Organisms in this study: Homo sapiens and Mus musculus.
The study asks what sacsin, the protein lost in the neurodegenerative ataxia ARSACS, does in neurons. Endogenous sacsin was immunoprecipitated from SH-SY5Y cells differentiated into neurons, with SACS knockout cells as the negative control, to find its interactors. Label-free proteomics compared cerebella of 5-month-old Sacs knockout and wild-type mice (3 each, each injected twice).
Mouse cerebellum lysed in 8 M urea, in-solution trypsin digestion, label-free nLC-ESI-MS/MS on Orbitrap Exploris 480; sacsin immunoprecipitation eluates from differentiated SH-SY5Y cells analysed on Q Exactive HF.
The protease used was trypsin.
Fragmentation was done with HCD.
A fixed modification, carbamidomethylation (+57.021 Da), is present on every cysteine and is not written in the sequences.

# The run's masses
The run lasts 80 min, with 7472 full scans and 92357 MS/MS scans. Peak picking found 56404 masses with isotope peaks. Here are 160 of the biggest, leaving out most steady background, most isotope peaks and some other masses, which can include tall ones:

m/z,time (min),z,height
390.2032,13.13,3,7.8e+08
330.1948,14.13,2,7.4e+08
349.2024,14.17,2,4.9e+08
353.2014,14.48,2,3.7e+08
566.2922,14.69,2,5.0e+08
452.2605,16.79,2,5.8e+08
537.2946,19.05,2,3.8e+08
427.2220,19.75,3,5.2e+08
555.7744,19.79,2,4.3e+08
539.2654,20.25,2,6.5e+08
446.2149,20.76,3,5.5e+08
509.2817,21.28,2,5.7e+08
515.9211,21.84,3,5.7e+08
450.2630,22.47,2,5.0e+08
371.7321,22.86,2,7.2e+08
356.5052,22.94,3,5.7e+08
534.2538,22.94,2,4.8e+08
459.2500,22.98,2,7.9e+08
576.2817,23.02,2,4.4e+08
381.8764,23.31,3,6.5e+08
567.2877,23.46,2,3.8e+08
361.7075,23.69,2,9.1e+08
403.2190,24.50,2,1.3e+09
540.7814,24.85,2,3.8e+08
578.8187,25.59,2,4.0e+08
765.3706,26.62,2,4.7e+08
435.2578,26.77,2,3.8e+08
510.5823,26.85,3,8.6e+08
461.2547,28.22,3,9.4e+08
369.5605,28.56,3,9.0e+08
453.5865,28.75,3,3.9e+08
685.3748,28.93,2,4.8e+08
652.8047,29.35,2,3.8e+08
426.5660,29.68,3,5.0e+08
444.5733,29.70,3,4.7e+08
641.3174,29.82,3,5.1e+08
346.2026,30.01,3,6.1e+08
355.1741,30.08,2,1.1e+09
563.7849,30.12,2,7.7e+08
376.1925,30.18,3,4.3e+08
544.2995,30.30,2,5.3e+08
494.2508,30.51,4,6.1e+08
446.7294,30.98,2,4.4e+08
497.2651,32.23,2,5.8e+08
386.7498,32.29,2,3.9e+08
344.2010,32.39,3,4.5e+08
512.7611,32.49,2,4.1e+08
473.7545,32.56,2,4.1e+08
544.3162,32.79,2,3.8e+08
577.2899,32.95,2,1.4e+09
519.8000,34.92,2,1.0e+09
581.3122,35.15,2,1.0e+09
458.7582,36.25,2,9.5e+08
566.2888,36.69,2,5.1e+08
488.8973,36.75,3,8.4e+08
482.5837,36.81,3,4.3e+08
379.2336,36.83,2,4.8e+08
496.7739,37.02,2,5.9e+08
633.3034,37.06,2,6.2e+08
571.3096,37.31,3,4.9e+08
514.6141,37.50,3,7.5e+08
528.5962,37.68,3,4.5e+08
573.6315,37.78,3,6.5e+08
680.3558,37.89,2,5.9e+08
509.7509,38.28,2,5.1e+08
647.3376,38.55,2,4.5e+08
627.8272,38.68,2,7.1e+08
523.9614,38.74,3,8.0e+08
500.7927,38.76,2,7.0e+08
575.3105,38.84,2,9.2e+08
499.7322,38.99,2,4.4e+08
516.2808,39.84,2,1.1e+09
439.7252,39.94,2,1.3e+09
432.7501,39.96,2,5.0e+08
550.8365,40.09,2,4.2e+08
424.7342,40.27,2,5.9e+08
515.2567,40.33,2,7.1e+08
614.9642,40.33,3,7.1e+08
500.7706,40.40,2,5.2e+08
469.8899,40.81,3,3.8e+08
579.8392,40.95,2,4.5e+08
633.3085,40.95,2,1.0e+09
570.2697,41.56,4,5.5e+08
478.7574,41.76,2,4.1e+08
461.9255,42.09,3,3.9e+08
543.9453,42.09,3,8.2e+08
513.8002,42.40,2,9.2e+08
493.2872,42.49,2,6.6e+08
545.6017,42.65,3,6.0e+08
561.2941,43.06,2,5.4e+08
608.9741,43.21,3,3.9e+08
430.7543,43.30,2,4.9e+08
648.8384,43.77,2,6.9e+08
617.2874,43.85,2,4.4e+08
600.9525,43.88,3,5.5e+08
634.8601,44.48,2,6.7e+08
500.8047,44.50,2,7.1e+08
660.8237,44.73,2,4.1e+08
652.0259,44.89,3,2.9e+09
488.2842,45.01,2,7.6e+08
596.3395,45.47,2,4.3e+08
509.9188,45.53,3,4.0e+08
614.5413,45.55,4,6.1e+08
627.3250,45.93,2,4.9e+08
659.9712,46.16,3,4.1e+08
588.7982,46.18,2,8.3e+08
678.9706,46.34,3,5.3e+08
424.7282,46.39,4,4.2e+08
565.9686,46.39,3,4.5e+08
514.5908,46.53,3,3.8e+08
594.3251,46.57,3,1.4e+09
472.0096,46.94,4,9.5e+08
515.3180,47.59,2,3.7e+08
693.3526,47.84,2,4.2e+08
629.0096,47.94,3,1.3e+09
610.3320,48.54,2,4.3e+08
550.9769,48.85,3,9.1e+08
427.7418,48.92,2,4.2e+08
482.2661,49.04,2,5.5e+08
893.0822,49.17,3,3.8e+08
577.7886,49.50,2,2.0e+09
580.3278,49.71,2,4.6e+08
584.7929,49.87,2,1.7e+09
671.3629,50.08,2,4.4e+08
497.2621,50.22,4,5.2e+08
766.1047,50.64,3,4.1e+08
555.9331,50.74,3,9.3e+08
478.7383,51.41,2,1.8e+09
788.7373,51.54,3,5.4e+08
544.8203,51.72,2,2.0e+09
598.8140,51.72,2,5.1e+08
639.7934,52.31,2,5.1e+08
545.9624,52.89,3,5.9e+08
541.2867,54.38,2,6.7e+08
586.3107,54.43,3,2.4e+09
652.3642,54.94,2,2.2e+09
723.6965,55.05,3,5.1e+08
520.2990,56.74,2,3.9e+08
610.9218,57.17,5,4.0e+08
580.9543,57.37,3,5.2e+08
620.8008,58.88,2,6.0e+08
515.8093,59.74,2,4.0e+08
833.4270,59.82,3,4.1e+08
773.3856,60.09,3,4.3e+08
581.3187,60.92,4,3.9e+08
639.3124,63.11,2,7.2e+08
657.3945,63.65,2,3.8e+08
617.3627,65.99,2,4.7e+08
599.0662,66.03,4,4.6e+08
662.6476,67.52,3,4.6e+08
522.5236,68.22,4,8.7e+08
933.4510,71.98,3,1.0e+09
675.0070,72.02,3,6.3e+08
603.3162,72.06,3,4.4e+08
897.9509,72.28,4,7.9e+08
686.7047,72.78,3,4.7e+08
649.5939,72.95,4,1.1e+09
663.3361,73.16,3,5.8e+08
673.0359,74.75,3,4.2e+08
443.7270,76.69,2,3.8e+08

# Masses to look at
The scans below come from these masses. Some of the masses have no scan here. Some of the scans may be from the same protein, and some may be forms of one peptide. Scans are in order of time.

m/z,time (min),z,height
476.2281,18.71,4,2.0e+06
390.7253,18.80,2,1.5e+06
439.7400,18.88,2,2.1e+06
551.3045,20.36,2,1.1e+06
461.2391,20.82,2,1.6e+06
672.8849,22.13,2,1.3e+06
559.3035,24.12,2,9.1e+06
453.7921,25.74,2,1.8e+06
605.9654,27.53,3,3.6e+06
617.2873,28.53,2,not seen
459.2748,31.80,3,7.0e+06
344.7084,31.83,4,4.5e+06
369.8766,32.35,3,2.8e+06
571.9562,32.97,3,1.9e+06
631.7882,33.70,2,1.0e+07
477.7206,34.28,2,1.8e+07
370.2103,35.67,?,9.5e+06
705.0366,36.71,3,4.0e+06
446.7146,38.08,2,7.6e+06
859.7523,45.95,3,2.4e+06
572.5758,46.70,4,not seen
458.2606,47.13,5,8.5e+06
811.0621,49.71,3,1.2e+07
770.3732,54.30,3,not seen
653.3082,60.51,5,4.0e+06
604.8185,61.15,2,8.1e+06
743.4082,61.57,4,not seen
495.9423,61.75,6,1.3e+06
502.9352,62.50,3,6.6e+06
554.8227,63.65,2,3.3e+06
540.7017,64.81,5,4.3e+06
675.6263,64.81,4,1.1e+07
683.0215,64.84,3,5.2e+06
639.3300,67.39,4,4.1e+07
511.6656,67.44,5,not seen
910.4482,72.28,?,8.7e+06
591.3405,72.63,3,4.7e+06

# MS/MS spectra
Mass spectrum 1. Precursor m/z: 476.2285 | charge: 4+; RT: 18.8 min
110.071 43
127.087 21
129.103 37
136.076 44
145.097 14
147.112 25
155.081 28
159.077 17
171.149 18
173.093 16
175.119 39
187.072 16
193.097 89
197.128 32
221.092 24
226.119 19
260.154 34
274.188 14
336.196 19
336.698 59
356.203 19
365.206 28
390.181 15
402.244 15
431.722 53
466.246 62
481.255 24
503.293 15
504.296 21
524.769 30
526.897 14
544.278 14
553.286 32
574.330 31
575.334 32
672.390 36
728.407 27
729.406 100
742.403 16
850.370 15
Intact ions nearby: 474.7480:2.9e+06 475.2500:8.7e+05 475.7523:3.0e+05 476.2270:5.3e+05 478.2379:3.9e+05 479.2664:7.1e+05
Interpreted peaks: y1 (175.12); y4 2+ (260.15); y7 2+ (431.72); y8 2+ (481.26); y9 2+ (524.77); y10 2+ (553.29); y10-H2O 2+ (544.28); b2-H2O (197.13); H immonium (110.07)
Call: TLHSDNEGSVIDDSRTR
Confidence in the match: 0.90
From: AH receptor-interacting protein (Aip, O08915)
Looks chimeric with: GYGPATQVR [z=2] - b2 (221.09); y2 (274.19); y3 (402.24); y4 (503.29); y5 (574.33); y7 (728.41)

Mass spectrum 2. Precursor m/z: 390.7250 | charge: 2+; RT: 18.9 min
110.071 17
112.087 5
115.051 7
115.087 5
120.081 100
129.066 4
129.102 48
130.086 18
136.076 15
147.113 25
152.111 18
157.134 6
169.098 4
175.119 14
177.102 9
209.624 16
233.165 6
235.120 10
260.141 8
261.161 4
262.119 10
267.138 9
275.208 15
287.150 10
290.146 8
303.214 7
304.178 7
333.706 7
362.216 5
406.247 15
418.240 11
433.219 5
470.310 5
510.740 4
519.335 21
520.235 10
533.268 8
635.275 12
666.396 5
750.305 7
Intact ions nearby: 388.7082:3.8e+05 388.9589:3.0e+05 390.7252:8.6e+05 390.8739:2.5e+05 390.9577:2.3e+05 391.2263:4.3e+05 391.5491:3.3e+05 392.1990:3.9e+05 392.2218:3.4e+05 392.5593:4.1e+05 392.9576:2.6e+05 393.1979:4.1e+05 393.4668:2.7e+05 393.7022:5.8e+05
Interpreted peaks: y1 (147.11); y2 (275.21); y3 (406.25); y4 (519.34); y5 (666.40); y5 2+ (333.71); y6 2+ (362.22); b2 (115.05); b3 (262.12); y1-H2O (129.10); y1-NH3 (130.09); internal FL-CO (233.17); internal MK (260.14); internal FL (261.16); F immonium (120.08)
Call: GGFLMKK
Confidence in the match: 0.99
From: Phosphoglycerate kinase 1 (Pgk1, P09411)

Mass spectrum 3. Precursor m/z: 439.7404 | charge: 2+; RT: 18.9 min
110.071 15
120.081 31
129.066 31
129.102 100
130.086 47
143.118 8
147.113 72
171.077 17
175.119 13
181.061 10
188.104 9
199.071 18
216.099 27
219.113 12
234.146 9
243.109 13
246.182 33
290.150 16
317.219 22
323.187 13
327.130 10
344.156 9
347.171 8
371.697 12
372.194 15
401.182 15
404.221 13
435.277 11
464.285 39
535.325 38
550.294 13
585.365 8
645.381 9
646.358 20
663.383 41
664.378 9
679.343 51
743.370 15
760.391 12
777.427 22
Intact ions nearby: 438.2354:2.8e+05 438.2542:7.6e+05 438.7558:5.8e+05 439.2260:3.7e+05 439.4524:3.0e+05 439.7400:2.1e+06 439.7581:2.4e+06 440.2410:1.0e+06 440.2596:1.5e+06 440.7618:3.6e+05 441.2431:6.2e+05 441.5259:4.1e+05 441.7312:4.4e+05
Interpreted peaks: y1 (147.11); y2 (246.18); y3 (317.22); y4 (464.29); y5 (535.33); y6 (663.38); y7 (777.43); b2 (216.10); b3 (344.16); y1-H2O (129.10); y1-NH3 (130.09); y6-NH3 (646.36); y7-NH3 (760.39); b2-NH3 (199.07); b3-NH3 (327.13); a2 (188.10); internal AF (219.11); internal NQ (243.11); internal AFA (290.15); internal QAF (347.17); F immonium (120.08)
Call: TNQAFAVK
Confidence in the match: 0.99
From: Ribosomal protein S6 kinase alpha-5 (Rps6ka5, Q8C050)

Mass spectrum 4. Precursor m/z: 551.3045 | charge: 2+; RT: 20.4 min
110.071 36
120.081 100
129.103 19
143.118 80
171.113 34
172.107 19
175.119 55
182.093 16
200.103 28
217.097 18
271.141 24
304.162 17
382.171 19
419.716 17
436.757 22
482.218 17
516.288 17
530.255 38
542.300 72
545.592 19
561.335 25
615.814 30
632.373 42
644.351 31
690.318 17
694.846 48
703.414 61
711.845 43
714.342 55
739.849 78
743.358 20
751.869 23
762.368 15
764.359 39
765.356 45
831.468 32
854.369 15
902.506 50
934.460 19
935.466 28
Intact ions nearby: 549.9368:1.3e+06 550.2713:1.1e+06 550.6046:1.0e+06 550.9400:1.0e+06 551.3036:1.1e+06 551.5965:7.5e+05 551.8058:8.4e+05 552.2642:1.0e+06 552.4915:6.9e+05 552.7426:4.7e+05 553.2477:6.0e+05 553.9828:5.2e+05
Interpreted peaks: y1 (175.12); y5 (561.34); y6 (632.37); y7 (703.41); y8 (831.47); y9 (902.51); b2 (200.10); b3 (271.14); b2-H2O (182.09); b4-NH3 (382.17); a2 (172.11); precursor-H2O 2+ (542.30)
Call: QAAQAASISVR
Confidence in the match: 0.99
From: Hydroxymethylglutaryl-CoA lyase, mitochondrial (Hmgcl, P38060)

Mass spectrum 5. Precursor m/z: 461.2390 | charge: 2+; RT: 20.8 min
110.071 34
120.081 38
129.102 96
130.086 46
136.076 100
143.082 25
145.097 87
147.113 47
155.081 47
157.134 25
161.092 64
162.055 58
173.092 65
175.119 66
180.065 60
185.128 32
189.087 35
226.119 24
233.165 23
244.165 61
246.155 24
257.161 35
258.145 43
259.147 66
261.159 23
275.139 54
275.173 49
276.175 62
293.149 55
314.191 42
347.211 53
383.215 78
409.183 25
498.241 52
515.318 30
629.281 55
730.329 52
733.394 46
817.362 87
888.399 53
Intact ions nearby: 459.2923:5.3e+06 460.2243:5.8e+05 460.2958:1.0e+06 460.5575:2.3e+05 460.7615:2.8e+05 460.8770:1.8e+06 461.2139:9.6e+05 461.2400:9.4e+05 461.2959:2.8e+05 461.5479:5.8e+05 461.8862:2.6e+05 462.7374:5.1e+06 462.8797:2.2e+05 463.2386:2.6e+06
Interpreted peaks: y1 (147.11); y2 (244.17); y5 (515.32); y7 (733.39); b2 (189.09); y1-H2O (129.10); y1-NH3 (130.09); a2 (161.09)
Call: TSSMGTLPK
Confidence in the match: 0.98
From: Hydroxymethylglutaryl-CoA lyase, mitochondrial (Hmgcl, P38060)

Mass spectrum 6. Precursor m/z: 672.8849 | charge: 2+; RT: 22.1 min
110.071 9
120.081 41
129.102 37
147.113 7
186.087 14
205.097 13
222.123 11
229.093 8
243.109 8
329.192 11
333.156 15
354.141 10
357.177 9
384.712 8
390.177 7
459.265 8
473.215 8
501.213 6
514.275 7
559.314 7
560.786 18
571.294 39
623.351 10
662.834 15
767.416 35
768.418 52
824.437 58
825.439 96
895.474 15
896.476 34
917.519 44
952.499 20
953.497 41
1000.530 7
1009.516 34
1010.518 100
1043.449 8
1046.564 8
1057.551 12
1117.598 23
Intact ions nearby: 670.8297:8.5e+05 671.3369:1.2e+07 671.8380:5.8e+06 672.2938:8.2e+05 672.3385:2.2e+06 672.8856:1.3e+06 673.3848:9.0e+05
Interpreted peaks: y8 (917.52); y8 2+ (459.27); y9 (1046.56); y10 (1117.60); y11 2+ (623.35); F immonium (120.08)
Call: VKAEPAKIDAFR
Confidence in the match: 0.90
From: Phosphoglycerate kinase 1 (Pgk1, P09411)
Looks chimeric with: FGQGGAGPVGGQGPR [z=2] - b2 (205.10); y3 (329.19); b3 (333.16); b4 (390.18); y5 (514.28); y6 (571.29); y8 (767.42); y9 (824.44); y10 (895.47); y11 (952.50); y12 (1009.52)

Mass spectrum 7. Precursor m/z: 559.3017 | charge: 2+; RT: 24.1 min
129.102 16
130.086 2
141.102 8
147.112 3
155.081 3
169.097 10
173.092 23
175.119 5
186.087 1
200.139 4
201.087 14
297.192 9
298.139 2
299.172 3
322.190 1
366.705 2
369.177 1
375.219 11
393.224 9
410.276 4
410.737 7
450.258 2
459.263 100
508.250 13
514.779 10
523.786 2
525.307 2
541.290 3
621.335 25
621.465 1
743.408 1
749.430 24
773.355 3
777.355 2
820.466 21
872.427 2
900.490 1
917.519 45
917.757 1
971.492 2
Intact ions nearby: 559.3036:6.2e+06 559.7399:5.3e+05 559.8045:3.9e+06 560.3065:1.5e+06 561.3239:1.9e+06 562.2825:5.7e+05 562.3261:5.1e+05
Interpreted peaks: y1 (175.12); y2 (322.19); y3 (393.22); y4 (508.25); y5 (621.34); y6 (749.43); y6 2+ (375.22); y7 (820.47); y7 2+ (410.74); y8 (917.52); y8 2+ (459.26); y9 2+ (523.79); b2 (201.09); b3 (298.14); b4 (369.18); y6-NH3 2+ (366.71); y8-NH3 (900.49); y8-H2O 2+ (450.26); y9-H2O 2+ (514.78); a2 (173.09); internal PA-CO (141.10); internal PA (169.10); internal AK (200.14); internal PAK (297.19); internal PAKI (410.28)
Call: AEPAKIDAFR
Confidence in the match: 0.99
From: Phosphoglycerate kinase 1 (Pgk1, P09411)

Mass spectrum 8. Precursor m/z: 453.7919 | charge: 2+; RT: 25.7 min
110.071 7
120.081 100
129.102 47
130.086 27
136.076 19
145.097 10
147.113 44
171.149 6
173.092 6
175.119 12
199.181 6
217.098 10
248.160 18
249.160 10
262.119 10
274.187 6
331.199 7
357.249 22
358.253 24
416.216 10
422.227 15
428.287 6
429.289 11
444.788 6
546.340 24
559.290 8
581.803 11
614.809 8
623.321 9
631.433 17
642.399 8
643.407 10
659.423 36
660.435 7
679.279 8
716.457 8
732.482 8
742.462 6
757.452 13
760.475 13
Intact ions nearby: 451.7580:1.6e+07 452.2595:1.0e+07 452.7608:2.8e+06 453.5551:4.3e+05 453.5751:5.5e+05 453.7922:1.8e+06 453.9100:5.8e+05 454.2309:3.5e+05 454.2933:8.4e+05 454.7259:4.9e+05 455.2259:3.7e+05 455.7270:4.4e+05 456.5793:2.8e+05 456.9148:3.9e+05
Interpreted peaks: y1 (147.11); y2 (248.16); b4 (546.34); b5 (659.42); b6 (760.48); y1-H2O (129.10); y1-NH3 (130.09); b5-NH3 (642.40); b6-H2O (742.46); a5 (631.43); precursor-H2O 2+ (444.79); Y immonium (136.08)
Call: YRILITK
Confidence in the match: 0.85
From: Rab GTPase-activating protein 1 (Rabgap1, A2AWA9) (or a close relative)

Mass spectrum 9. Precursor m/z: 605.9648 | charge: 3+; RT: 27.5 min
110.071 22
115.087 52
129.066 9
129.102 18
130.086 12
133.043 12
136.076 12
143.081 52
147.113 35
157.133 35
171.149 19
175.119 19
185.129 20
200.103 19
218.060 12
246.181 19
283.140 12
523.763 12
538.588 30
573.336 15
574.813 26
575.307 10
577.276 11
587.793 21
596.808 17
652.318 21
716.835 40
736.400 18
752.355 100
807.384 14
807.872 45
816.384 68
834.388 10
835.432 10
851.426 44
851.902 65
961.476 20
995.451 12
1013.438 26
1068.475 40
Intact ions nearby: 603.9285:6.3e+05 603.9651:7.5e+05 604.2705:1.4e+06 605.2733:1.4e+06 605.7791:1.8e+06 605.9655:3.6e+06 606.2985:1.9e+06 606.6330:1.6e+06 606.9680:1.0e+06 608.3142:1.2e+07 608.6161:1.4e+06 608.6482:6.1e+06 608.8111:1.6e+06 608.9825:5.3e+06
Interpreted peaks: y1 (175.12); y8 2+ (523.76); y9 2+ (587.79); y10 2+ (652.32); y11 2+ (716.84); y12 2+ (752.36); y13 2+ (816.38); y14 2+ (851.90); b2 (185.13); y13-H2O 2+ (807.38); y13-NH3 2+ (807.87); a2 (157.13); internal AQ (200.10)
Call: LAQAEEQLEQESRER
Confidence in the match: 0.99
From: Myosin-14 (Myh14, Q6URW6)

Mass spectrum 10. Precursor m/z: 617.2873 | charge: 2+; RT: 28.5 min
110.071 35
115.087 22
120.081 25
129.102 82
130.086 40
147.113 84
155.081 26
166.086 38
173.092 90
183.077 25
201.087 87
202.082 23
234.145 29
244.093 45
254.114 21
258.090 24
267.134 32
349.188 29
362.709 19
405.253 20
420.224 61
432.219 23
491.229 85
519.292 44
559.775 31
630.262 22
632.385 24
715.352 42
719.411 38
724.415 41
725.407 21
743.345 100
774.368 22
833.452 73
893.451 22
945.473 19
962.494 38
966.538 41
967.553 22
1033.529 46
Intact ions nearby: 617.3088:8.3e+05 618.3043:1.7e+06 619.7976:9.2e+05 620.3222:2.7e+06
Interpreted peaks: y1 (147.11); y2 (234.15); y4 (491.23); y9 2+ (559.78); b5 (630.26); b6 (743.35); y1-H2O (129.10); y1-NH3 (130.09); a6 (715.35)
Call: DGDRWIPCSK
Confidence in the match: 0.99
From: Disintegrin and metalloproteinase domain-containing protein 23 (Adam23, Q9R1V7)

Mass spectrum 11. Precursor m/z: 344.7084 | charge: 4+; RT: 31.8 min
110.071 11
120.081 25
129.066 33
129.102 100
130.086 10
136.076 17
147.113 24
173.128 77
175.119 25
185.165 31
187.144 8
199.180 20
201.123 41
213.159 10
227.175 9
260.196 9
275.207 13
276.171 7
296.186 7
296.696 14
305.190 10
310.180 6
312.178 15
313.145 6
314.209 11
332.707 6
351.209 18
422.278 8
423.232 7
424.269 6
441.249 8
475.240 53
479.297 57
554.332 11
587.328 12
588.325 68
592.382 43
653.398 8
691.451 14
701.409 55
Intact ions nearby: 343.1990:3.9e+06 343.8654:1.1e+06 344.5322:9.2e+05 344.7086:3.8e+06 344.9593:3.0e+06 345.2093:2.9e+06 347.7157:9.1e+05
Interpreted peaks: y1 (147.11); y2 (275.21); y3 (422.28); y4 (479.30); y5 (592.38); y5 2+ (296.70); y6 (691.45); y1-H2O (129.10); y1-NH3 (130.09); internal TLV (314.21); F immonium (120.08)
Call: MKPNTLVLGFKK
Confidence in the match: 0.99
From: Solute carrier family 12 member 2 (Slc12a2, P55012)

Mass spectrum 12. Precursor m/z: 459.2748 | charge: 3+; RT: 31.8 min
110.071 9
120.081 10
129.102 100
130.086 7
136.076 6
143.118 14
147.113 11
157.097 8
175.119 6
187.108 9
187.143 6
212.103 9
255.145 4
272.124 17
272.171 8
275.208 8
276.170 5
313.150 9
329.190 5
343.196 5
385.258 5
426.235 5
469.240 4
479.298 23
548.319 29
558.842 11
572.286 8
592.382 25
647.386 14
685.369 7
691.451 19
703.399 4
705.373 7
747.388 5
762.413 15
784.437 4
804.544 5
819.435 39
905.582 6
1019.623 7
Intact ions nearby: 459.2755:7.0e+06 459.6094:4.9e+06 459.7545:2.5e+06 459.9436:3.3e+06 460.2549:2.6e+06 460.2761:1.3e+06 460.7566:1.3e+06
Same neutral mass as scan 11, in a different charge state and at about the same time. Recurring here: that scan's y1, y2, y4, y5 and y6.
Interpreted peaks: y1 (147.11); y2 (275.21); y4 (479.30); y5 (592.38); y6 (691.45); y8 (905.58); y9 (1019.62); y10 2+ (558.84); b5 (572.29); b6 (685.37); b7 (784.44); y1-H2O (129.10); y1-NH3 (130.09); internal PNT (313.15); internal PNTL (426.24); F immonium (120.08)
Call: MKPNTLVLGFKK
Confidence in the match: 0.99
From: Solute carrier family 12 member 2 (Slc12a2, P55012)
Looks chimeric with: VGDVYIPR [z=2] - b2 (157.10); y1 (175.12); b3 (272.12); y2 (272.17); y3 (385.26); y4 (548.32); y5 (647.39); y6 (762.41); y7 (819.44)

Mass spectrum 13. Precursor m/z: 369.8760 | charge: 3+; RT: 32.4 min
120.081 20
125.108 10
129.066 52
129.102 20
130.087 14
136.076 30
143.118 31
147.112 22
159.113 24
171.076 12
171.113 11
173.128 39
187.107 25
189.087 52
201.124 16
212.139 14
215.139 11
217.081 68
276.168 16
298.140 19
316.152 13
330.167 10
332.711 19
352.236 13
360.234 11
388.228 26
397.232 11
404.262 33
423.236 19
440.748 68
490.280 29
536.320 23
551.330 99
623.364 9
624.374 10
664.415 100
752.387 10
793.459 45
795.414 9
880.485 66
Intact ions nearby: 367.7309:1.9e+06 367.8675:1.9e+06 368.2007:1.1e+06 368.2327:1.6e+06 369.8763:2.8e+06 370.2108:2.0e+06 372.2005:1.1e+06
Interpreted peaks: y1 (147.11); y3 (404.26); y4 (551.33); y4 2+ (276.17); y5 (664.42); y5 2+ (332.71); y6 (793.46); y6 2+ (397.23); y7 (880.49); y7 2+ (440.75); y8 2+ (490.28); b2 (129.07); y1-H2O (129.10); y1-NH3 (130.09); y6-H2O 2+ (388.23); internal AV-CO (143.12); internal VS-CO (159.11); internal AV (171.11); internal VS (187.11); internal SE-CO (189.09); internal SE (217.08); internal VSE-H2O (298.14); internal VSE (316.15); internal SEL (330.17); F immonium (120.08)
Call: GAVSELFTRK
Confidence in the match: 0.99
From: Hydroxymethylglutaryl-CoA lyase, mitochondrial (Hmgcl, P38060)

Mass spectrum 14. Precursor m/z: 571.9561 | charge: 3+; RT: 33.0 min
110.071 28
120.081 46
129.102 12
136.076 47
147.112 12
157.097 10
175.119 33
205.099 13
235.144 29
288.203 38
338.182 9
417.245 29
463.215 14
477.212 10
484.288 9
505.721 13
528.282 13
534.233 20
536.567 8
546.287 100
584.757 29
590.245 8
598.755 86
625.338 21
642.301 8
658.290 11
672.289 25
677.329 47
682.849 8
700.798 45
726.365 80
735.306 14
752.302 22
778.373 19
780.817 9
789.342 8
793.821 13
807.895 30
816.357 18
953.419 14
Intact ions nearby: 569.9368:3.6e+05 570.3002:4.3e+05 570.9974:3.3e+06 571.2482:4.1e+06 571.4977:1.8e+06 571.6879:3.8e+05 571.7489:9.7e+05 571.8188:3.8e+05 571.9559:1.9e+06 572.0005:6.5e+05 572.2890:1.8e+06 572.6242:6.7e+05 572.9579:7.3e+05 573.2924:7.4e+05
Interpreted peaks: y1 (175.12); y2 (338.18); y10 2+ (625.34); y11 2+ (682.85); y12 2+ (726.37); y13 2+ (807.90); a2 (235.14); Y immonium (136.08)
Call: VYSDTVQGQLREYR
Confidence in the match: 0.90
From: Neurofascin (Nfasc, A0A087WPX3)

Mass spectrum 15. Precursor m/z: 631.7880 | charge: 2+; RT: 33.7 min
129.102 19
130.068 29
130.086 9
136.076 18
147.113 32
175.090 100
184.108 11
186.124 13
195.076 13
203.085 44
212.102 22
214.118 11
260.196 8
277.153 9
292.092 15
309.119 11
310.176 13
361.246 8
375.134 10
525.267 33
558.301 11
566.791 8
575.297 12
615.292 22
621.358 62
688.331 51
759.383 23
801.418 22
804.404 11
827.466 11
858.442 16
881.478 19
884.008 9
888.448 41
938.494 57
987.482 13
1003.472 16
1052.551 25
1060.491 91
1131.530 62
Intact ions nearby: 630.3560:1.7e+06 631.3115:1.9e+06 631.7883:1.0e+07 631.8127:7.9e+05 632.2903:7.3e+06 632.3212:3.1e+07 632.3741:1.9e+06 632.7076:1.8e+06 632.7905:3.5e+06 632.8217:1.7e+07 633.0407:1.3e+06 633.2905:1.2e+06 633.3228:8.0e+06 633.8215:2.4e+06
Interpreted peaks: y1 (147.11); y2 (310.18); y4 (525.27); y5 (688.33); y6 (801.42); y7 (888.45); y8 (1003.47); y9 (1060.49); y10 (1131.53); b2 (203.09); b4 (375.13); y1-H2O (129.10); y1-NH3 (130.09); a2 (175.09); internal LY (277.15); Y immonium (136.08)
Call: MAGDSLYSQYK
Confidence in the match: 0.99
From: a variant or close relative of Actin-binding LIM protein 2 (Ablim2, Q8BL65)
Looks chimeric with: NPNGPYPYTLK [z=2] - b2 (212.10); y2 (260.20); y3 (361.25); y5 (621.36); y7 (881.48); y8 (938.49)

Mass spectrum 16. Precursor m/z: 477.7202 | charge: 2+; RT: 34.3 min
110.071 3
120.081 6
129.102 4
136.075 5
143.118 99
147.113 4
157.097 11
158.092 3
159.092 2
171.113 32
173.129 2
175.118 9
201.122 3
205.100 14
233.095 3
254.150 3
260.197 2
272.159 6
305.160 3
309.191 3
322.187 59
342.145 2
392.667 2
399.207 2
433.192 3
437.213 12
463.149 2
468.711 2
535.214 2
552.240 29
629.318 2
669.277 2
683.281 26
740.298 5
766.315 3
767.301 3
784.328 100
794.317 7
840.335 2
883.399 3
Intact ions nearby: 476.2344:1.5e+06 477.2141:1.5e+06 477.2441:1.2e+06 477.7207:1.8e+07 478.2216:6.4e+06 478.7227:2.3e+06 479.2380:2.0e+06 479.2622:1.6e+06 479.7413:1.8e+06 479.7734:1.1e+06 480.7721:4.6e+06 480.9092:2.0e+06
Interpreted peaks: y1 (175.12); y2 (322.19); y3 (437.21); y4 (552.24); y5 (683.28); y5 2+ (342.15); y6 (784.33); y6 2+ (392.67); y7 (883.40); b2 (171.11); b3 (272.16); y1-NH3 (158.09); y2-NH3 (305.16); y4-NH3 (535.21); y6-H2O (766.32); y6-NH3 (767.30); y7-H2O 2+ (433.19); b3-H2O (254.15); a2 (143.12); precursor-H2O 2+ (468.71); internal VT-CO (173.13); internal VT (201.12); internal TM-CO (205.10); internal TM (233.10); internal TMDD (463.15); F immonium (120.08)
Call: AVTMDDFR
Confidence in the match: 0.99
From: Transitional endoplasmic reticulum ATPase (Vcp, Q01853)

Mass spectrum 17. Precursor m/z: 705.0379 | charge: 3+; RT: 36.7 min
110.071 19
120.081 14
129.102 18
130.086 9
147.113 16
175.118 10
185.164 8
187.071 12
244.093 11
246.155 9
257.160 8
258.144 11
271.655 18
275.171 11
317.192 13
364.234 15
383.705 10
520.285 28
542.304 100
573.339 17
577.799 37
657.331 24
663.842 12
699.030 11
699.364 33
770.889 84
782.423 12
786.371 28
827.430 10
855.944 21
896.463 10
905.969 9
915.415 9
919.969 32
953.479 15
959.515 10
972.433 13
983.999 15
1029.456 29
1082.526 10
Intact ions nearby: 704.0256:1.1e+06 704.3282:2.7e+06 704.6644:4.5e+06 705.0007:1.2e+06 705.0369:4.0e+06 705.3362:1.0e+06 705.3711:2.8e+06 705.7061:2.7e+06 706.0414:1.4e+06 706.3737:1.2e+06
Interpreted peaks: y1 (147.11); y2 (275.17); y5 (573.34); y9 (959.52); b8 2+ (520.29); b9 2+ (577.80); b11 2+ (663.84); b13 2+ (770.89); b14 2+ (827.43); b15 2+ (855.94); b16 2+ (919.97); b17 2+ (984.00); y1-H2O (129.10); y1-NH3 (130.09); y2-H2O (257.16); y2-NH3 (258.14); precursor-H2O 3+ (699.03); precursor-NH3 3+ (699.36); internal DA (187.07)
Call: RRLQQELDDATVDLGQQK
Confidence in the match: 0.90
From: Myosin-14 (Myh14, Q6URW6)

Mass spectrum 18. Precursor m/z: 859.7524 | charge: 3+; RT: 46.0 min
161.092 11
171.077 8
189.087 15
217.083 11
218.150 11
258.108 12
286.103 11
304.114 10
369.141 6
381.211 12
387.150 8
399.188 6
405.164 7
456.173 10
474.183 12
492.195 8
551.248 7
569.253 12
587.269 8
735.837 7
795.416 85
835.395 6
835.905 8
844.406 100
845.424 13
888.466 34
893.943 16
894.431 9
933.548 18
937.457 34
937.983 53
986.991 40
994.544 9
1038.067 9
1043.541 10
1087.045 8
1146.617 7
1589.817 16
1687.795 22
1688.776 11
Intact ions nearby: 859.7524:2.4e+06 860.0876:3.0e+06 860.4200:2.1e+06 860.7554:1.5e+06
Interpreted peaks: y2 (218.15); y3 (381.21); y8 (933.55); y16 (1687.80); y16 2+ (844.41); y17 2+ (893.94); y18 2+ (937.46); y19 2+ (986.99); y20 2+ (1043.54); y21 2+ (1087.05); b2 (189.09); b4 (405.16); b5 (492.20); y11-H3PO4 (1146.62); y16-H3PO4 (1589.82); y16-H3PO4 2+ (795.42); y16-H2O 2+ (835.40); y16-NH3 2+ (835.91); y18-H3PO4 2+ (888.47); y20-H3PO4 2+ (994.54); y21-H3PO4 2+ (1038.07); b2-H2O (171.08); b3-H2O (258.11); b4-H2O (387.15); b5-H2O (474.18); b6-H2O (587.27); a2 (161.09); internal SE (217.08); internal SSE-H2O (286.10); internal SSE (304.11)
Call: TSSESIVSVPASSTSGS[+79.9663]PSRVIYAK
Confidence in the match: 0.65
Runners-up: TSSESIVSVPASSTS[+79.9663]GSPSRVIYAK 0.15
The peaks do not settle the modification site.
From: Actin-binding LIM protein 2 (Ablim2, Q8BL65), if the peptide is right

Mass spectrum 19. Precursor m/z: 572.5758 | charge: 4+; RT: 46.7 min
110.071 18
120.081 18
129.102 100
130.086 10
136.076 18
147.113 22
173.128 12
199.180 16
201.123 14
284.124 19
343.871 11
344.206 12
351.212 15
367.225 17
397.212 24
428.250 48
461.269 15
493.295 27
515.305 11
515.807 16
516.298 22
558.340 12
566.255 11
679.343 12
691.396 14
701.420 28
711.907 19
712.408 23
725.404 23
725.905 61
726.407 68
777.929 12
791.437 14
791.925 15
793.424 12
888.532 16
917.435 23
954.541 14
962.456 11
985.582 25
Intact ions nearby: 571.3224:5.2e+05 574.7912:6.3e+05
Interpreted peaks: y1 (147.11); y4 (428.25); y8 (888.53); y9 (985.58); y9 2+ (493.30); y13 2+ (691.40); y13 3+ (461.27); b7 (793.42); b7 2+ (397.21); y1-H2O (129.10); y1-NH3 (130.09); internal PAD (284.12); internal PPHLI (558.34); H immonium (110.07)
Call: VKLEGHELPADLPPHLIPPSK
Confidence in the match: 0.90
From: EH domain-containing protein 1 (Ehd1, Q9WVK4)

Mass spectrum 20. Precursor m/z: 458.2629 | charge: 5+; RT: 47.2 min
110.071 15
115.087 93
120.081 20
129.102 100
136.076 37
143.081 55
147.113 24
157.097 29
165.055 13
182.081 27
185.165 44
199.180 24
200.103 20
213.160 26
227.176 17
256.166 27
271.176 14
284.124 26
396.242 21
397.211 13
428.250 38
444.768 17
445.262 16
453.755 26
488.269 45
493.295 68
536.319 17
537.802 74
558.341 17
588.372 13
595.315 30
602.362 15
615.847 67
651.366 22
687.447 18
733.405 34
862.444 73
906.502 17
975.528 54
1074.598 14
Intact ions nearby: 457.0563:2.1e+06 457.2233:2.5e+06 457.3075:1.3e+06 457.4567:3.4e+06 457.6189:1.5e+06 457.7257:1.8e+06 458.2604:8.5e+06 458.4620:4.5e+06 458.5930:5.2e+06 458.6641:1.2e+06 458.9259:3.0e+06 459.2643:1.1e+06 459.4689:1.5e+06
The same neutral mass as scan 19, in a different charge state and at about the same time. Shared peaks include that scan's b7 2+, y1, y4 and y9 2+.
Interpreted peaks: y1 (147.11); y4 (428.25); y7 2+ (396.24); y8 2+ (444.77); y9 2+ (493.30); b7 2+ (397.21); b8 (906.50); b8 2+ (453.76); b10 (1074.60); b10 2+ (537.80); b11 2+ (595.32); y1-H2O (129.10); y3-H2O 2+ (157.10); internal PAD (284.12); internal PPHLI (558.34); H immonium (110.07)
Call: VKLEGHELPADLPPHLIPPSK
Confidence in the match: 0.98
From: EH domain-containing protein 1 (Ehd1, Q9WVK4)
Looks chimeric with: AAGVVLEMIREGK [z=3] - b2 (143.08); b3 (200.10); y5 (602.36); y6 (733.41); y7 (862.44); y8 (975.53)

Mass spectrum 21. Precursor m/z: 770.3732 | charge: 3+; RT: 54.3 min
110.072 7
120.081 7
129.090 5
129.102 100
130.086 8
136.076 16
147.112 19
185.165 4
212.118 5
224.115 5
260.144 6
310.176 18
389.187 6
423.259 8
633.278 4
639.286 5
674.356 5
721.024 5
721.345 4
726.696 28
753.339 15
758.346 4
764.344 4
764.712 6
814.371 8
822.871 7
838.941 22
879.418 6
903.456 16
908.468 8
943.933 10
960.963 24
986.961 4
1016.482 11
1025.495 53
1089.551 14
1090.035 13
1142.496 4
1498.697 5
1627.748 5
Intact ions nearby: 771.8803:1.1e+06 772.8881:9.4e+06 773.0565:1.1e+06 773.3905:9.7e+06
Interpreted peaks: y1 (147.11); y2 (310.18); y3 (423.26); y7 (908.47); y13 2+ (838.94); y14 2+ (903.46); y15 2+ (960.96); y16 2+ (1025.50); y17 2+ (1089.55); y17 3+ (726.70); b2 (260.14); b3 (389.19); b12 2+ (758.35); b13 2+ (822.87); b14 2+ (879.42); b15 2+ (943.93); y1-H2O (129.10); y1-NH3 (130.09); y16-H2O 2+ (1016.48); b13-NH3 2+ (814.37); precursor-NH3 3+ (764.71); Y immonium (136.08)
Call: MKEDEPWRITDNELELYK
Confidence in the match: 0.99
From: Solute carrier family 12 member 2 (Slc12a2, P55012)

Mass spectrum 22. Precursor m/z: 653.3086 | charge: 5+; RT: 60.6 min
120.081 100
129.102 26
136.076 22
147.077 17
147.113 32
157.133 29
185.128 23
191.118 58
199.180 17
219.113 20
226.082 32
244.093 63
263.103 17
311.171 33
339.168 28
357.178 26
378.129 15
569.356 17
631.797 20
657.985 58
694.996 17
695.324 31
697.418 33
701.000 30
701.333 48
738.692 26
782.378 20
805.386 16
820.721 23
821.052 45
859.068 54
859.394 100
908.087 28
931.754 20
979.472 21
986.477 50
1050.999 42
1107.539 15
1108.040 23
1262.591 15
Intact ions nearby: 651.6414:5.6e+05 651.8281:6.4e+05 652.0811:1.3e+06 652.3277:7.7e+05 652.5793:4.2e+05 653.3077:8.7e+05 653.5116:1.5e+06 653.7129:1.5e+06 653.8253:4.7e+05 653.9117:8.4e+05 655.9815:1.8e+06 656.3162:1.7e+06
Interpreted peaks: y1 (147.11); y16 2+ (986.48); y16 3+ (657.99); y17 2+ (1051.00); y17 3+ (701.00); y18 2+ (1107.54); y18 3+ (738.69); y19 3+ (782.38); y20 3+ (820.72); y21 3+ (859.07); y22 3+ (908.09); y23 3+ (931.75); b2 (244.09); b3 (357.18); b16 2+ (979.47); y1-H2O (129.10); b2-H2O (226.08); b3-H2O (339.17); internal IA-CO (157.13); internal IA (185.13); internal AF-CO (191.12); internal AF (219.11); internal FD (263.10); internal FDD (378.13); F immonium (120.08); Y immonium (136.08); y17 3+ iso1 (701.33); y20 3+ iso1 (821.05); y18 2+ iso1 (1108.04)
Call: ENIIAFDDMIEPYRLHEDDKEQDIADK
Confidence in the match: 0.90
From: Solute carrier family 12 member 2 (Slc12a2, P55012)

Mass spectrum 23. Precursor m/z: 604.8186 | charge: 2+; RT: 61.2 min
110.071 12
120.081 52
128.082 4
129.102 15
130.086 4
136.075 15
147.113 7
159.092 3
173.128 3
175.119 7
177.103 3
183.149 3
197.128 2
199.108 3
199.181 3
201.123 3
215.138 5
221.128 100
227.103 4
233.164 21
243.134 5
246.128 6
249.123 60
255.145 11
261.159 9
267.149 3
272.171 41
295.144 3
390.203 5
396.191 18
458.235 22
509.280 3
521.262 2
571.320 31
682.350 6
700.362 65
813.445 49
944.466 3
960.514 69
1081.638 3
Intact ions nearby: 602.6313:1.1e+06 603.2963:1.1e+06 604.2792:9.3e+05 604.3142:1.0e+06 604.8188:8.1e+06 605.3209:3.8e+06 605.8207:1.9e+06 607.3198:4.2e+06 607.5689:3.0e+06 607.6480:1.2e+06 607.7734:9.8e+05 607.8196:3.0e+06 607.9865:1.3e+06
Interpreted peaks: y1 (175.12); y2 (272.17); y4 (458.24); y5 (571.32); y6 (700.36); y7 (813.45); y8 (960.51); b2 (249.12); b3 (396.19); b4 (509.28); y2-NH3 (255.15); y6-H2O (682.35); a2 (221.13); internal EP-CO (199.11); internal LE-CO (215.14); internal EP (227.10); internal FL-CO (233.16); internal LE (243.13); internal FL (261.16); internal FF-CO (267.15); internal FF (295.14); internal FLE (390.20); F immonium (120.08)
Call: TFFLEIGEPR
Confidence in the match: 0.50
Runners-up: TFFIEIGEPR 0.50
The I/L forms fit the peaks equally well.
From: Sodium/calcium exchanger 1 (Slc8a1, P70414)

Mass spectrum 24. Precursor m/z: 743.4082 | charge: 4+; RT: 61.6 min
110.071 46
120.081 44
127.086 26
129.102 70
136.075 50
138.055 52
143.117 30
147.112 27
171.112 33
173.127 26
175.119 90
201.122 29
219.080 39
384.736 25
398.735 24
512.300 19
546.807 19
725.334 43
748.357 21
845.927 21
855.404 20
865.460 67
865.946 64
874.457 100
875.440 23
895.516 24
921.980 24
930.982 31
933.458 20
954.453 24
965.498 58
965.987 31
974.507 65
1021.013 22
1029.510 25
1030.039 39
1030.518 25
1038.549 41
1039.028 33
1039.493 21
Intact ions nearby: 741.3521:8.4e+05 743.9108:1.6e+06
Interpreted peaks: y1 (175.12); y15 2+ (874.46); y16 2+ (930.98); y17 2+ (974.51); y18 2+ (1038.55); b7 2+ (398.74); b9 2+ (512.30); y15-H2O 2+ (865.46); y15-NH3 2+ (865.95); y16-H2O 2+ (921.98); y17-H2O 2+ (965.50); y17-NH3 2+ (965.99); y18-NH3 2+ (1030.04); b10-H2O 2+ (546.81); internal IG-CO (143.12); internal IG (171.11); internal VT-CO (173.13); internal VT (201.12); Y immonium (136.08)
Call: RDKPVTVVQSIGTEVIGTLRPDYRDR
Confidence in the match: 0.60
From: Hepatic and glial cell adhesion molecule (Hepacam, Q640R3), if the peptide is right

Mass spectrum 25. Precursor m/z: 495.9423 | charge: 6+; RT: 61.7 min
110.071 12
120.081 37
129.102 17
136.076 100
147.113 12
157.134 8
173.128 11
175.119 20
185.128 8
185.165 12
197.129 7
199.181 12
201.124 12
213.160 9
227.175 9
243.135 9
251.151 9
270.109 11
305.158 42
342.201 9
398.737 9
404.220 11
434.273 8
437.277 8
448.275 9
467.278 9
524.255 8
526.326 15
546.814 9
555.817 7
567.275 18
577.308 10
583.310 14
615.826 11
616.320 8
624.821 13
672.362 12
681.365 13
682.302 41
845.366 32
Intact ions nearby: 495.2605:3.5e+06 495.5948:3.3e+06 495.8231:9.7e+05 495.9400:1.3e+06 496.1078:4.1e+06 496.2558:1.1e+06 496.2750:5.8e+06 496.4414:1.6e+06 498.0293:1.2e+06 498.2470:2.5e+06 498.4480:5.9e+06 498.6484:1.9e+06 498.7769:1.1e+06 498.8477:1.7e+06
Interpreted peaks: y1 (175.12); y4 2+ (305.16); y10 2+ (624.82); y11 2+ (681.37); y15 3+ (583.31); b7 2+ (398.74); b8 2+ (448.28); b10 2+ (555.82); y10-H2O 2+ (615.83); y10-NH3 2+ (616.32); y11-H2O 2+ (672.36); b10-H2O 2+ (546.81); internal VT-CO (173.13); internal VI-CO (185.17); internal PV (197.13); internal VT (201.12); internal VI (213.16); Y immonium (136.08)
Call: RDKPVTVVQSIGTEVIGTLRPDYRDR
Confidence in the match: 0.90
From: Hepatic and glial cell adhesion molecule (Hepacam, Q640R3)
Looks chimeric with: ELVLALYDYQEK [z=3] - y1 (147.11); b2 (243.14); b3 (342.20); b5 (526.33); y4 (567.28); y5 (682.30); y6 (845.37)

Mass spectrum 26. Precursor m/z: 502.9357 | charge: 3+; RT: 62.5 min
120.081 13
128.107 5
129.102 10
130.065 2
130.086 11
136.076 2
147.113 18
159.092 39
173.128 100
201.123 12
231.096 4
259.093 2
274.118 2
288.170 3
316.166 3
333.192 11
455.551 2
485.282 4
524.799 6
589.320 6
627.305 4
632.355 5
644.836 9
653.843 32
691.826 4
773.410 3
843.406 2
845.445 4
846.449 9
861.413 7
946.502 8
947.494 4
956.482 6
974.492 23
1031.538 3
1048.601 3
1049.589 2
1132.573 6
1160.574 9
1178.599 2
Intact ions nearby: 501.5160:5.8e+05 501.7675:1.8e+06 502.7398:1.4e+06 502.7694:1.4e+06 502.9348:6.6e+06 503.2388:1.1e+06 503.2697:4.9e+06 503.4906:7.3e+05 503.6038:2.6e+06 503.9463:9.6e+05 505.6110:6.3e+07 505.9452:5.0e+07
Interpreted peaks: y1 (147.11); y2 (333.19); y8 (1048.60); y8 2+ (524.80); y9 2+ (589.32); y10 2+ (653.84); b2 (201.12); y1-H2O (129.10); y1-NH3 (130.09); y2-NH3 (316.17); y10-H2O 2+ (644.84); a2 (173.13); internal EE-CO (231.10); internal EE (259.09); F immonium (120.08); W immonium (159.09)
Call: SIEEFDRLALWK
Confidence in the match: 0.90
From: Actin-binding LIM protein 2 (Ablim2, Q8BL65)

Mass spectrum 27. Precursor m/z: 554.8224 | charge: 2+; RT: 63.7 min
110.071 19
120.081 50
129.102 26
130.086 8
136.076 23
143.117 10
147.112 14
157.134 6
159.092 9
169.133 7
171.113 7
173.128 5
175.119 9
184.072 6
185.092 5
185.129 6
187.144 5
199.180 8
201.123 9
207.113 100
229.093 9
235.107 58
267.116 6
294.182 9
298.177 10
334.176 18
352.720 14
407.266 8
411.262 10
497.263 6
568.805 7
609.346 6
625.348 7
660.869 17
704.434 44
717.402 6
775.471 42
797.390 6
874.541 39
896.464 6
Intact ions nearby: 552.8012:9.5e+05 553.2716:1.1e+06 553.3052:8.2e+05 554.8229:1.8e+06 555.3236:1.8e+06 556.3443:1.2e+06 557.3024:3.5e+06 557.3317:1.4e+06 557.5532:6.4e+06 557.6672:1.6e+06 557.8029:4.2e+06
Interpreted peaks: y1 (147.11); y2 (294.18); y3 (407.27); y6 (704.43); y6 2+ (352.72); y7 (775.47); y8 (874.54); b2 (235.11); b3 (334.18); y1-H2O (129.10); y1-NH3 (130.09); a2 (207.11); internal VA-CO (143.12); internal VA (171.11); internal SI-CO (173.13); internal PS (185.09); internal SI (201.12); internal PSI (298.18); internal PSIL (411.26); F immonium (120.08)
Call: SFVAPSILFK
Confidence in the match: 0.99
From: Ribosomal protein S6 kinase alpha-5 (Rps6ka5, Q8C050)

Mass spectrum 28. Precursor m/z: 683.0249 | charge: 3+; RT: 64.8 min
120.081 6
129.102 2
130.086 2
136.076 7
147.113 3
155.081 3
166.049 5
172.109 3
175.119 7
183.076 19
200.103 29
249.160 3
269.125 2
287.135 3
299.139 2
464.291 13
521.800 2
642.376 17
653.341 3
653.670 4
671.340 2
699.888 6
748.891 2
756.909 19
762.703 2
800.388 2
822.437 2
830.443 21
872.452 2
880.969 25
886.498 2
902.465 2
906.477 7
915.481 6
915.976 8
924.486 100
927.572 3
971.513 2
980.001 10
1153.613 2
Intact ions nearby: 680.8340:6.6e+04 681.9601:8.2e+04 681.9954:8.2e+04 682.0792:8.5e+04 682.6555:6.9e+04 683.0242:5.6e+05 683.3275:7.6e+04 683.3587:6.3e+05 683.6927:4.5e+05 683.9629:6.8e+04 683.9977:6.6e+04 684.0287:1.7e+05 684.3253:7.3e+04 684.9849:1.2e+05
Interpreted peaks: y1 (175.12); y7 (927.57); y7 2+ (464.29); y8 2+ (521.80); y10 2+ (642.38); y11 2+ (699.89); y12 2+ (756.91); y13 2+ (830.44); y14 2+ (880.97); y15 2+ (924.49); b2 (200.10); b3 (287.14); y14-NH3 2+ (872.45); y15-H2O 2+ (915.48); y15-NH3 2+ (915.98); y16-NH3 2+ (980.00); b2-NH3 (183.08); b3-H2O (269.13); a2 (172.11); F immonium (120.08)
Call: AQSTFNDLQDLREQILR
Confidence in the match: 0.99
From: Ras-related protein Rap-1A (Rap1a, P62835) (or a close relative)

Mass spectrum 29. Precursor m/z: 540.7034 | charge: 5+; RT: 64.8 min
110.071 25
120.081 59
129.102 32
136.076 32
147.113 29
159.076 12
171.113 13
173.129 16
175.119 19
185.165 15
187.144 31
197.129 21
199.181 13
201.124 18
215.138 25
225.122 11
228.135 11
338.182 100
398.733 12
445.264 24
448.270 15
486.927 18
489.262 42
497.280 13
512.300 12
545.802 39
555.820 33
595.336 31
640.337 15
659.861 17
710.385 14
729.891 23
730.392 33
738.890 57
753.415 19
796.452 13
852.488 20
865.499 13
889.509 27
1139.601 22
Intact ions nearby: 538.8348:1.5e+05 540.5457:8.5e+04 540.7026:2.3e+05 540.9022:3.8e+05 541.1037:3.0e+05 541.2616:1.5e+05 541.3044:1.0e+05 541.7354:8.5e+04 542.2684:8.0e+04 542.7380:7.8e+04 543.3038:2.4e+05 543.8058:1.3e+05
Relative to scan 25, the neutral mass is about 271.13 Da lighter. Shared peaks include scan 25's b7 2+, b8 2+, b10 2+ and y1. Shifted by that mass, divided by the ion's charge: scan 25's y10 2+ to 489.26 (y8 2+ here), y11 2+ to 545.80 (y9 2+ here).
Interpreted peaks: y1 (175.12); y2 (338.18); y8 2+ (489.26); y9 2+ (545.80); y10 2+ (595.34); y11 2+ (659.86); y12 2+ (710.39); y13 2+ (738.89); b4 (497.28); b7 (796.45); b7 2+ (398.73); b8 2+ (448.27); b9 2+ (512.30); b10 2+ (555.82); y13-H2O 2+ (729.89); y13-NH3 2+ (730.39); internal GT (159.08); internal IG (171.11); internal VT-CO (173.13); internal TL-CO (187.14); internal PV (197.13); internal VT (201.12); internal TL (215.14); internal VQ (228.14); Y immonium (136.08)
Call: RDKPVTVVQSIGTEVIGTLRPDYR
Confidence in the match: 0.99
From: Hepatic and glial cell adhesion molecule (Hepacam, Q640R3)

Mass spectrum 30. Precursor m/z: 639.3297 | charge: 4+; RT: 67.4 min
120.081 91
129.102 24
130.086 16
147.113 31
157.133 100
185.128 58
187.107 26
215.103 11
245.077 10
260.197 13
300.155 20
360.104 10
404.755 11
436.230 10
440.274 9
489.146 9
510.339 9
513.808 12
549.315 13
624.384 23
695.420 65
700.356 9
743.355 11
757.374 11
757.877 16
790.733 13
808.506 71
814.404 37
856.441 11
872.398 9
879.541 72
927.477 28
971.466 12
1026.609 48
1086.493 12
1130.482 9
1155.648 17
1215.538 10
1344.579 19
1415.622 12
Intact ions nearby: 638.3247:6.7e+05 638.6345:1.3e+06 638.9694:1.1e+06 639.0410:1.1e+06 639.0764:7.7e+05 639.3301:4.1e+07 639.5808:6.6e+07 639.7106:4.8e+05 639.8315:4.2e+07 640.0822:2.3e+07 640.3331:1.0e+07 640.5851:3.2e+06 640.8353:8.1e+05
Interpreted peaks: y1 (147.11); y2 (260.20); y4 (510.34); y5 (624.38); y6 (695.42); y7 (808.51); y7 2+ (404.76); y8 (879.54); y8 2+ (440.27); y9 (1026.61); y9 2+ (513.81); y10 (1155.65); y13 2+ (757.88); y21 3+ (790.73); b2 (185.13); b3 (300.16); b7 (757.37); b9 (927.48); y1-H2O (129.10); y1-NH3 (130.09); a2 (157.13); internal DV-CO (187.11); internal DV (215.10); internal DE (245.08); internal DDE (360.10); internal LANH (436.23); internal DDEE (489.15); F immonium (120.08)
Call: LADVDKDGLLDDEEFALANHLIK
Confidence in the match: 0.99
From: EH domain-containing protein 1 (Ehd1, Q9WVK4)

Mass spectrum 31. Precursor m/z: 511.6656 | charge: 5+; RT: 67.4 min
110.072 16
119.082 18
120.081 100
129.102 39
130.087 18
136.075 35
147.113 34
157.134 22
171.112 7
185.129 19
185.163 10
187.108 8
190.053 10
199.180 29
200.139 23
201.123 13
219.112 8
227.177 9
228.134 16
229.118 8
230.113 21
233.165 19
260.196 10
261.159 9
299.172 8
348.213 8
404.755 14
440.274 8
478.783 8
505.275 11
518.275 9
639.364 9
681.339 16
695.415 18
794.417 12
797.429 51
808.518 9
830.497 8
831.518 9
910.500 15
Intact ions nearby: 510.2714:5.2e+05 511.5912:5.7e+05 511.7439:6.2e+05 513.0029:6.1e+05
The same neutral mass as scan 30, in a different charge state and at about the same time. Shared peaks include scan 30's b2, y1, y2, y6, y7 2+ and y8 2+.
Interpreted peaks: y1 (147.11); y2 (260.20); y6 (695.42); y6 2+ (348.21); y7 2+ (404.76); y8 2+ (440.27); b2 (185.13); y1-H2O (129.10); y1-NH3 (130.09); a2 (157.13); internal LAN (299.17); H immonium (110.07); F immonium (120.08)
Call: LADVDKDGLLDDEEFALANHLIK
Confidence in the match: 0.90
From: EH domain-containing protein 1 (Ehd1, Q9WVK4)

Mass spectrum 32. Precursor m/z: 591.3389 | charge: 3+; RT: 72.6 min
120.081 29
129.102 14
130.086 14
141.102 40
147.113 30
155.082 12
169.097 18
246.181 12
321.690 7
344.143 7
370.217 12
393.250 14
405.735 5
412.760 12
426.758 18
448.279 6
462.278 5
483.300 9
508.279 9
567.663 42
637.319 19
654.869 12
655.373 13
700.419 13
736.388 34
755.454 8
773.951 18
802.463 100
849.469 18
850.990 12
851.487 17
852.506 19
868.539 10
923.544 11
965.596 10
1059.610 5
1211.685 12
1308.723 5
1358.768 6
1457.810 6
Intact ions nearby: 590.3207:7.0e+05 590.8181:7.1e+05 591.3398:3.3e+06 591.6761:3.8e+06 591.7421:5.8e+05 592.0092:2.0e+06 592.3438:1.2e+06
Interpreted peaks: y1 (147.11); y2 (246.18); y3 (393.25); y4 (508.28); y5 (637.32); y6 (736.39); y7 (849.47); y9 (1059.61); y12 2+ (700.42); y13 2+ (773.95); y14 2+ (802.46); y15 2+ (850.99); y15 3+ (567.66); b2 (169.10); b8 2+ (405.74); b9 (923.54); b9 2+ (462.28); y1-H2O (129.10); y1-NH3 (130.09); a2 (141.10); internal PG (155.08); internal VED (344.14); F immonium (120.08); y15 2+ iso1 (851.49)
Call: APGFARLPLIVEDFVK
Confidence in the match: 0.99
From: Glutamine amidotransferase-like class 1 domain-containing protein 1 (Gatd1, Q8BFQ8)

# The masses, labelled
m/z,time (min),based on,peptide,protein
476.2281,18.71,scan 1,TLHSDNEGSVIDDSRTR,Aip
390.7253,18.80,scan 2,GGFLMKK,Pgk1
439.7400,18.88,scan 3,TNQAFAVK,Rps6ka5
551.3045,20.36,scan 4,QAAQAASISVR,Hmgcl
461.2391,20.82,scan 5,TSSMGTLPK,Hmgcl
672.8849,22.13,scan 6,VKAEPAKIDAFR,Pgk1
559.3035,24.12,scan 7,AEPAKIDAFR,Pgk1
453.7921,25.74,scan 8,YRILITK,Rabgap1 (or a close relative)
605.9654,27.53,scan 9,LAQAEEQLEQESRER,Myh14
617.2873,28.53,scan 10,DGDRWIPCSK,Adam23
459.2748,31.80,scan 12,MKPNTLVLGFKK,Slc12a2
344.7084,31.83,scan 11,MKPNTLVLGFKK,Slc12a2
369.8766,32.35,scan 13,GAVSELFTRK,Hmgcl
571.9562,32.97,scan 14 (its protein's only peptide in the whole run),VYSDTVQGQLREYR,Nfasc (rests on one peptide)
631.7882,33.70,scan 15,MAGDSLYSQYK,a variant or close relative of Ablim2
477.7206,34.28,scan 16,AVTMDDFR,Vcp
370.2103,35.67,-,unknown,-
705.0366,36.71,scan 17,RRLQQELDDATVDLGQQK,Myh14
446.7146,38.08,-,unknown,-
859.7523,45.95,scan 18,TSSESIVSVPASSTSGS[+79.9663]PSRVIYAK (uncertain),"Ablim2, if the peptide is right"
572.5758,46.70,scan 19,VKLEGHELPADLPPHLIPPSK,Ehd1
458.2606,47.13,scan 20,VKLEGHELPADLPPHLIPPSK,Ehd1
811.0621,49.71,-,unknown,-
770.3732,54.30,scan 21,MKEDEPWRITDNELELYK,Slc12a2
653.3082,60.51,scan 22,ENIIAFDDMIEPYRLHEDDKEQDIADK,Slc12a2
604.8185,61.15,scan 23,TFFLEIGEPR (I or L uncertain),Slc8a1
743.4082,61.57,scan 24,RDKPVTVVQSIGTEVIGTLRPDYRDR (uncertain),"Hepacam, if the peptide is right"
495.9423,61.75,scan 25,RDKPVTVVQSIGTEVIGTLRPDYRDR,Hepacam
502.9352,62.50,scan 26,SIEEFDRLALWK,Ablim2
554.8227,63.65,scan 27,SFVAPSILFK,Rps6ka5
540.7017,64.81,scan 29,RDKPVTVVQSIGTEVIGTLRPDYR,Hepacam
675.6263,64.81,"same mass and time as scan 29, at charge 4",RDKPVTVVQSIGTEVIGTLRPDYR,Hepacam
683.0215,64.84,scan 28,AQSTFNDLQDLREQILR,Rap1a (or a close relative)
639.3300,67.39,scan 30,LADVDKDGLLDDEEFALANHLIK,Ehd1
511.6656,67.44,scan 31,LADVDKDGLLDDEEFALANHLIK,Ehd1
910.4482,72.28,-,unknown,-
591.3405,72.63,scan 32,APGFARLPLIVEDFVK,Gatd1

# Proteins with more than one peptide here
- Scans 2, 6 and 7: 3 peptides of Phosphoglycerate kinase 1 (Pgk1, P09411). These scans cover residues 140-151 and 186-192 of its 417 residues.
- Scans 3 and 27: 2 peptides of Ribosomal protein S6 kinase alpha-5 (Rps6ka5, Q8C050). These scans cover residues 375-384 and 447-454 of its 863 residues.
- Scans 4, 5 and 13: 3 peptides of Hydroxymethylglutaryl-CoA lyase, mitochondrial (Hmgcl, P38060). These scans cover residues 23-31, 128-137 and 155-165 of its 325 residues.
- Scans 9 and 17: 2 peptides of Myosin-14 (Myh14, Q6URW6). These scans cover residues 1444-1461 and 1844-1858 of its 2000 residues.
- Scans 11, 12, 21 and 22: 3 peptides of Solute carrier family 12 member 2 (Slc12a2, P55012). These scans cover residues 872-883 and 1092-1136 of its 1205 residues.
- Scans 15 and 26: 2 peptides of Actin-binding LIM protein 2 (Ablim2, Q8BL65) or of its close relatives. Scan 18 may belong here too.
- Scans 19, 20, 30 and 31: 2 peptides of EH domain-containing protein 1 (Ehd1, Q9WVK4). These scans cover residues 487-530 of its 534 residues.
- Scans 25 and 29: 2 peptides of Hepatic and glial cell adhesion molecule (Hepacam, Q640R3). These scans cover residues 73-98 of its 418 residues. Scan 24 may belong here too.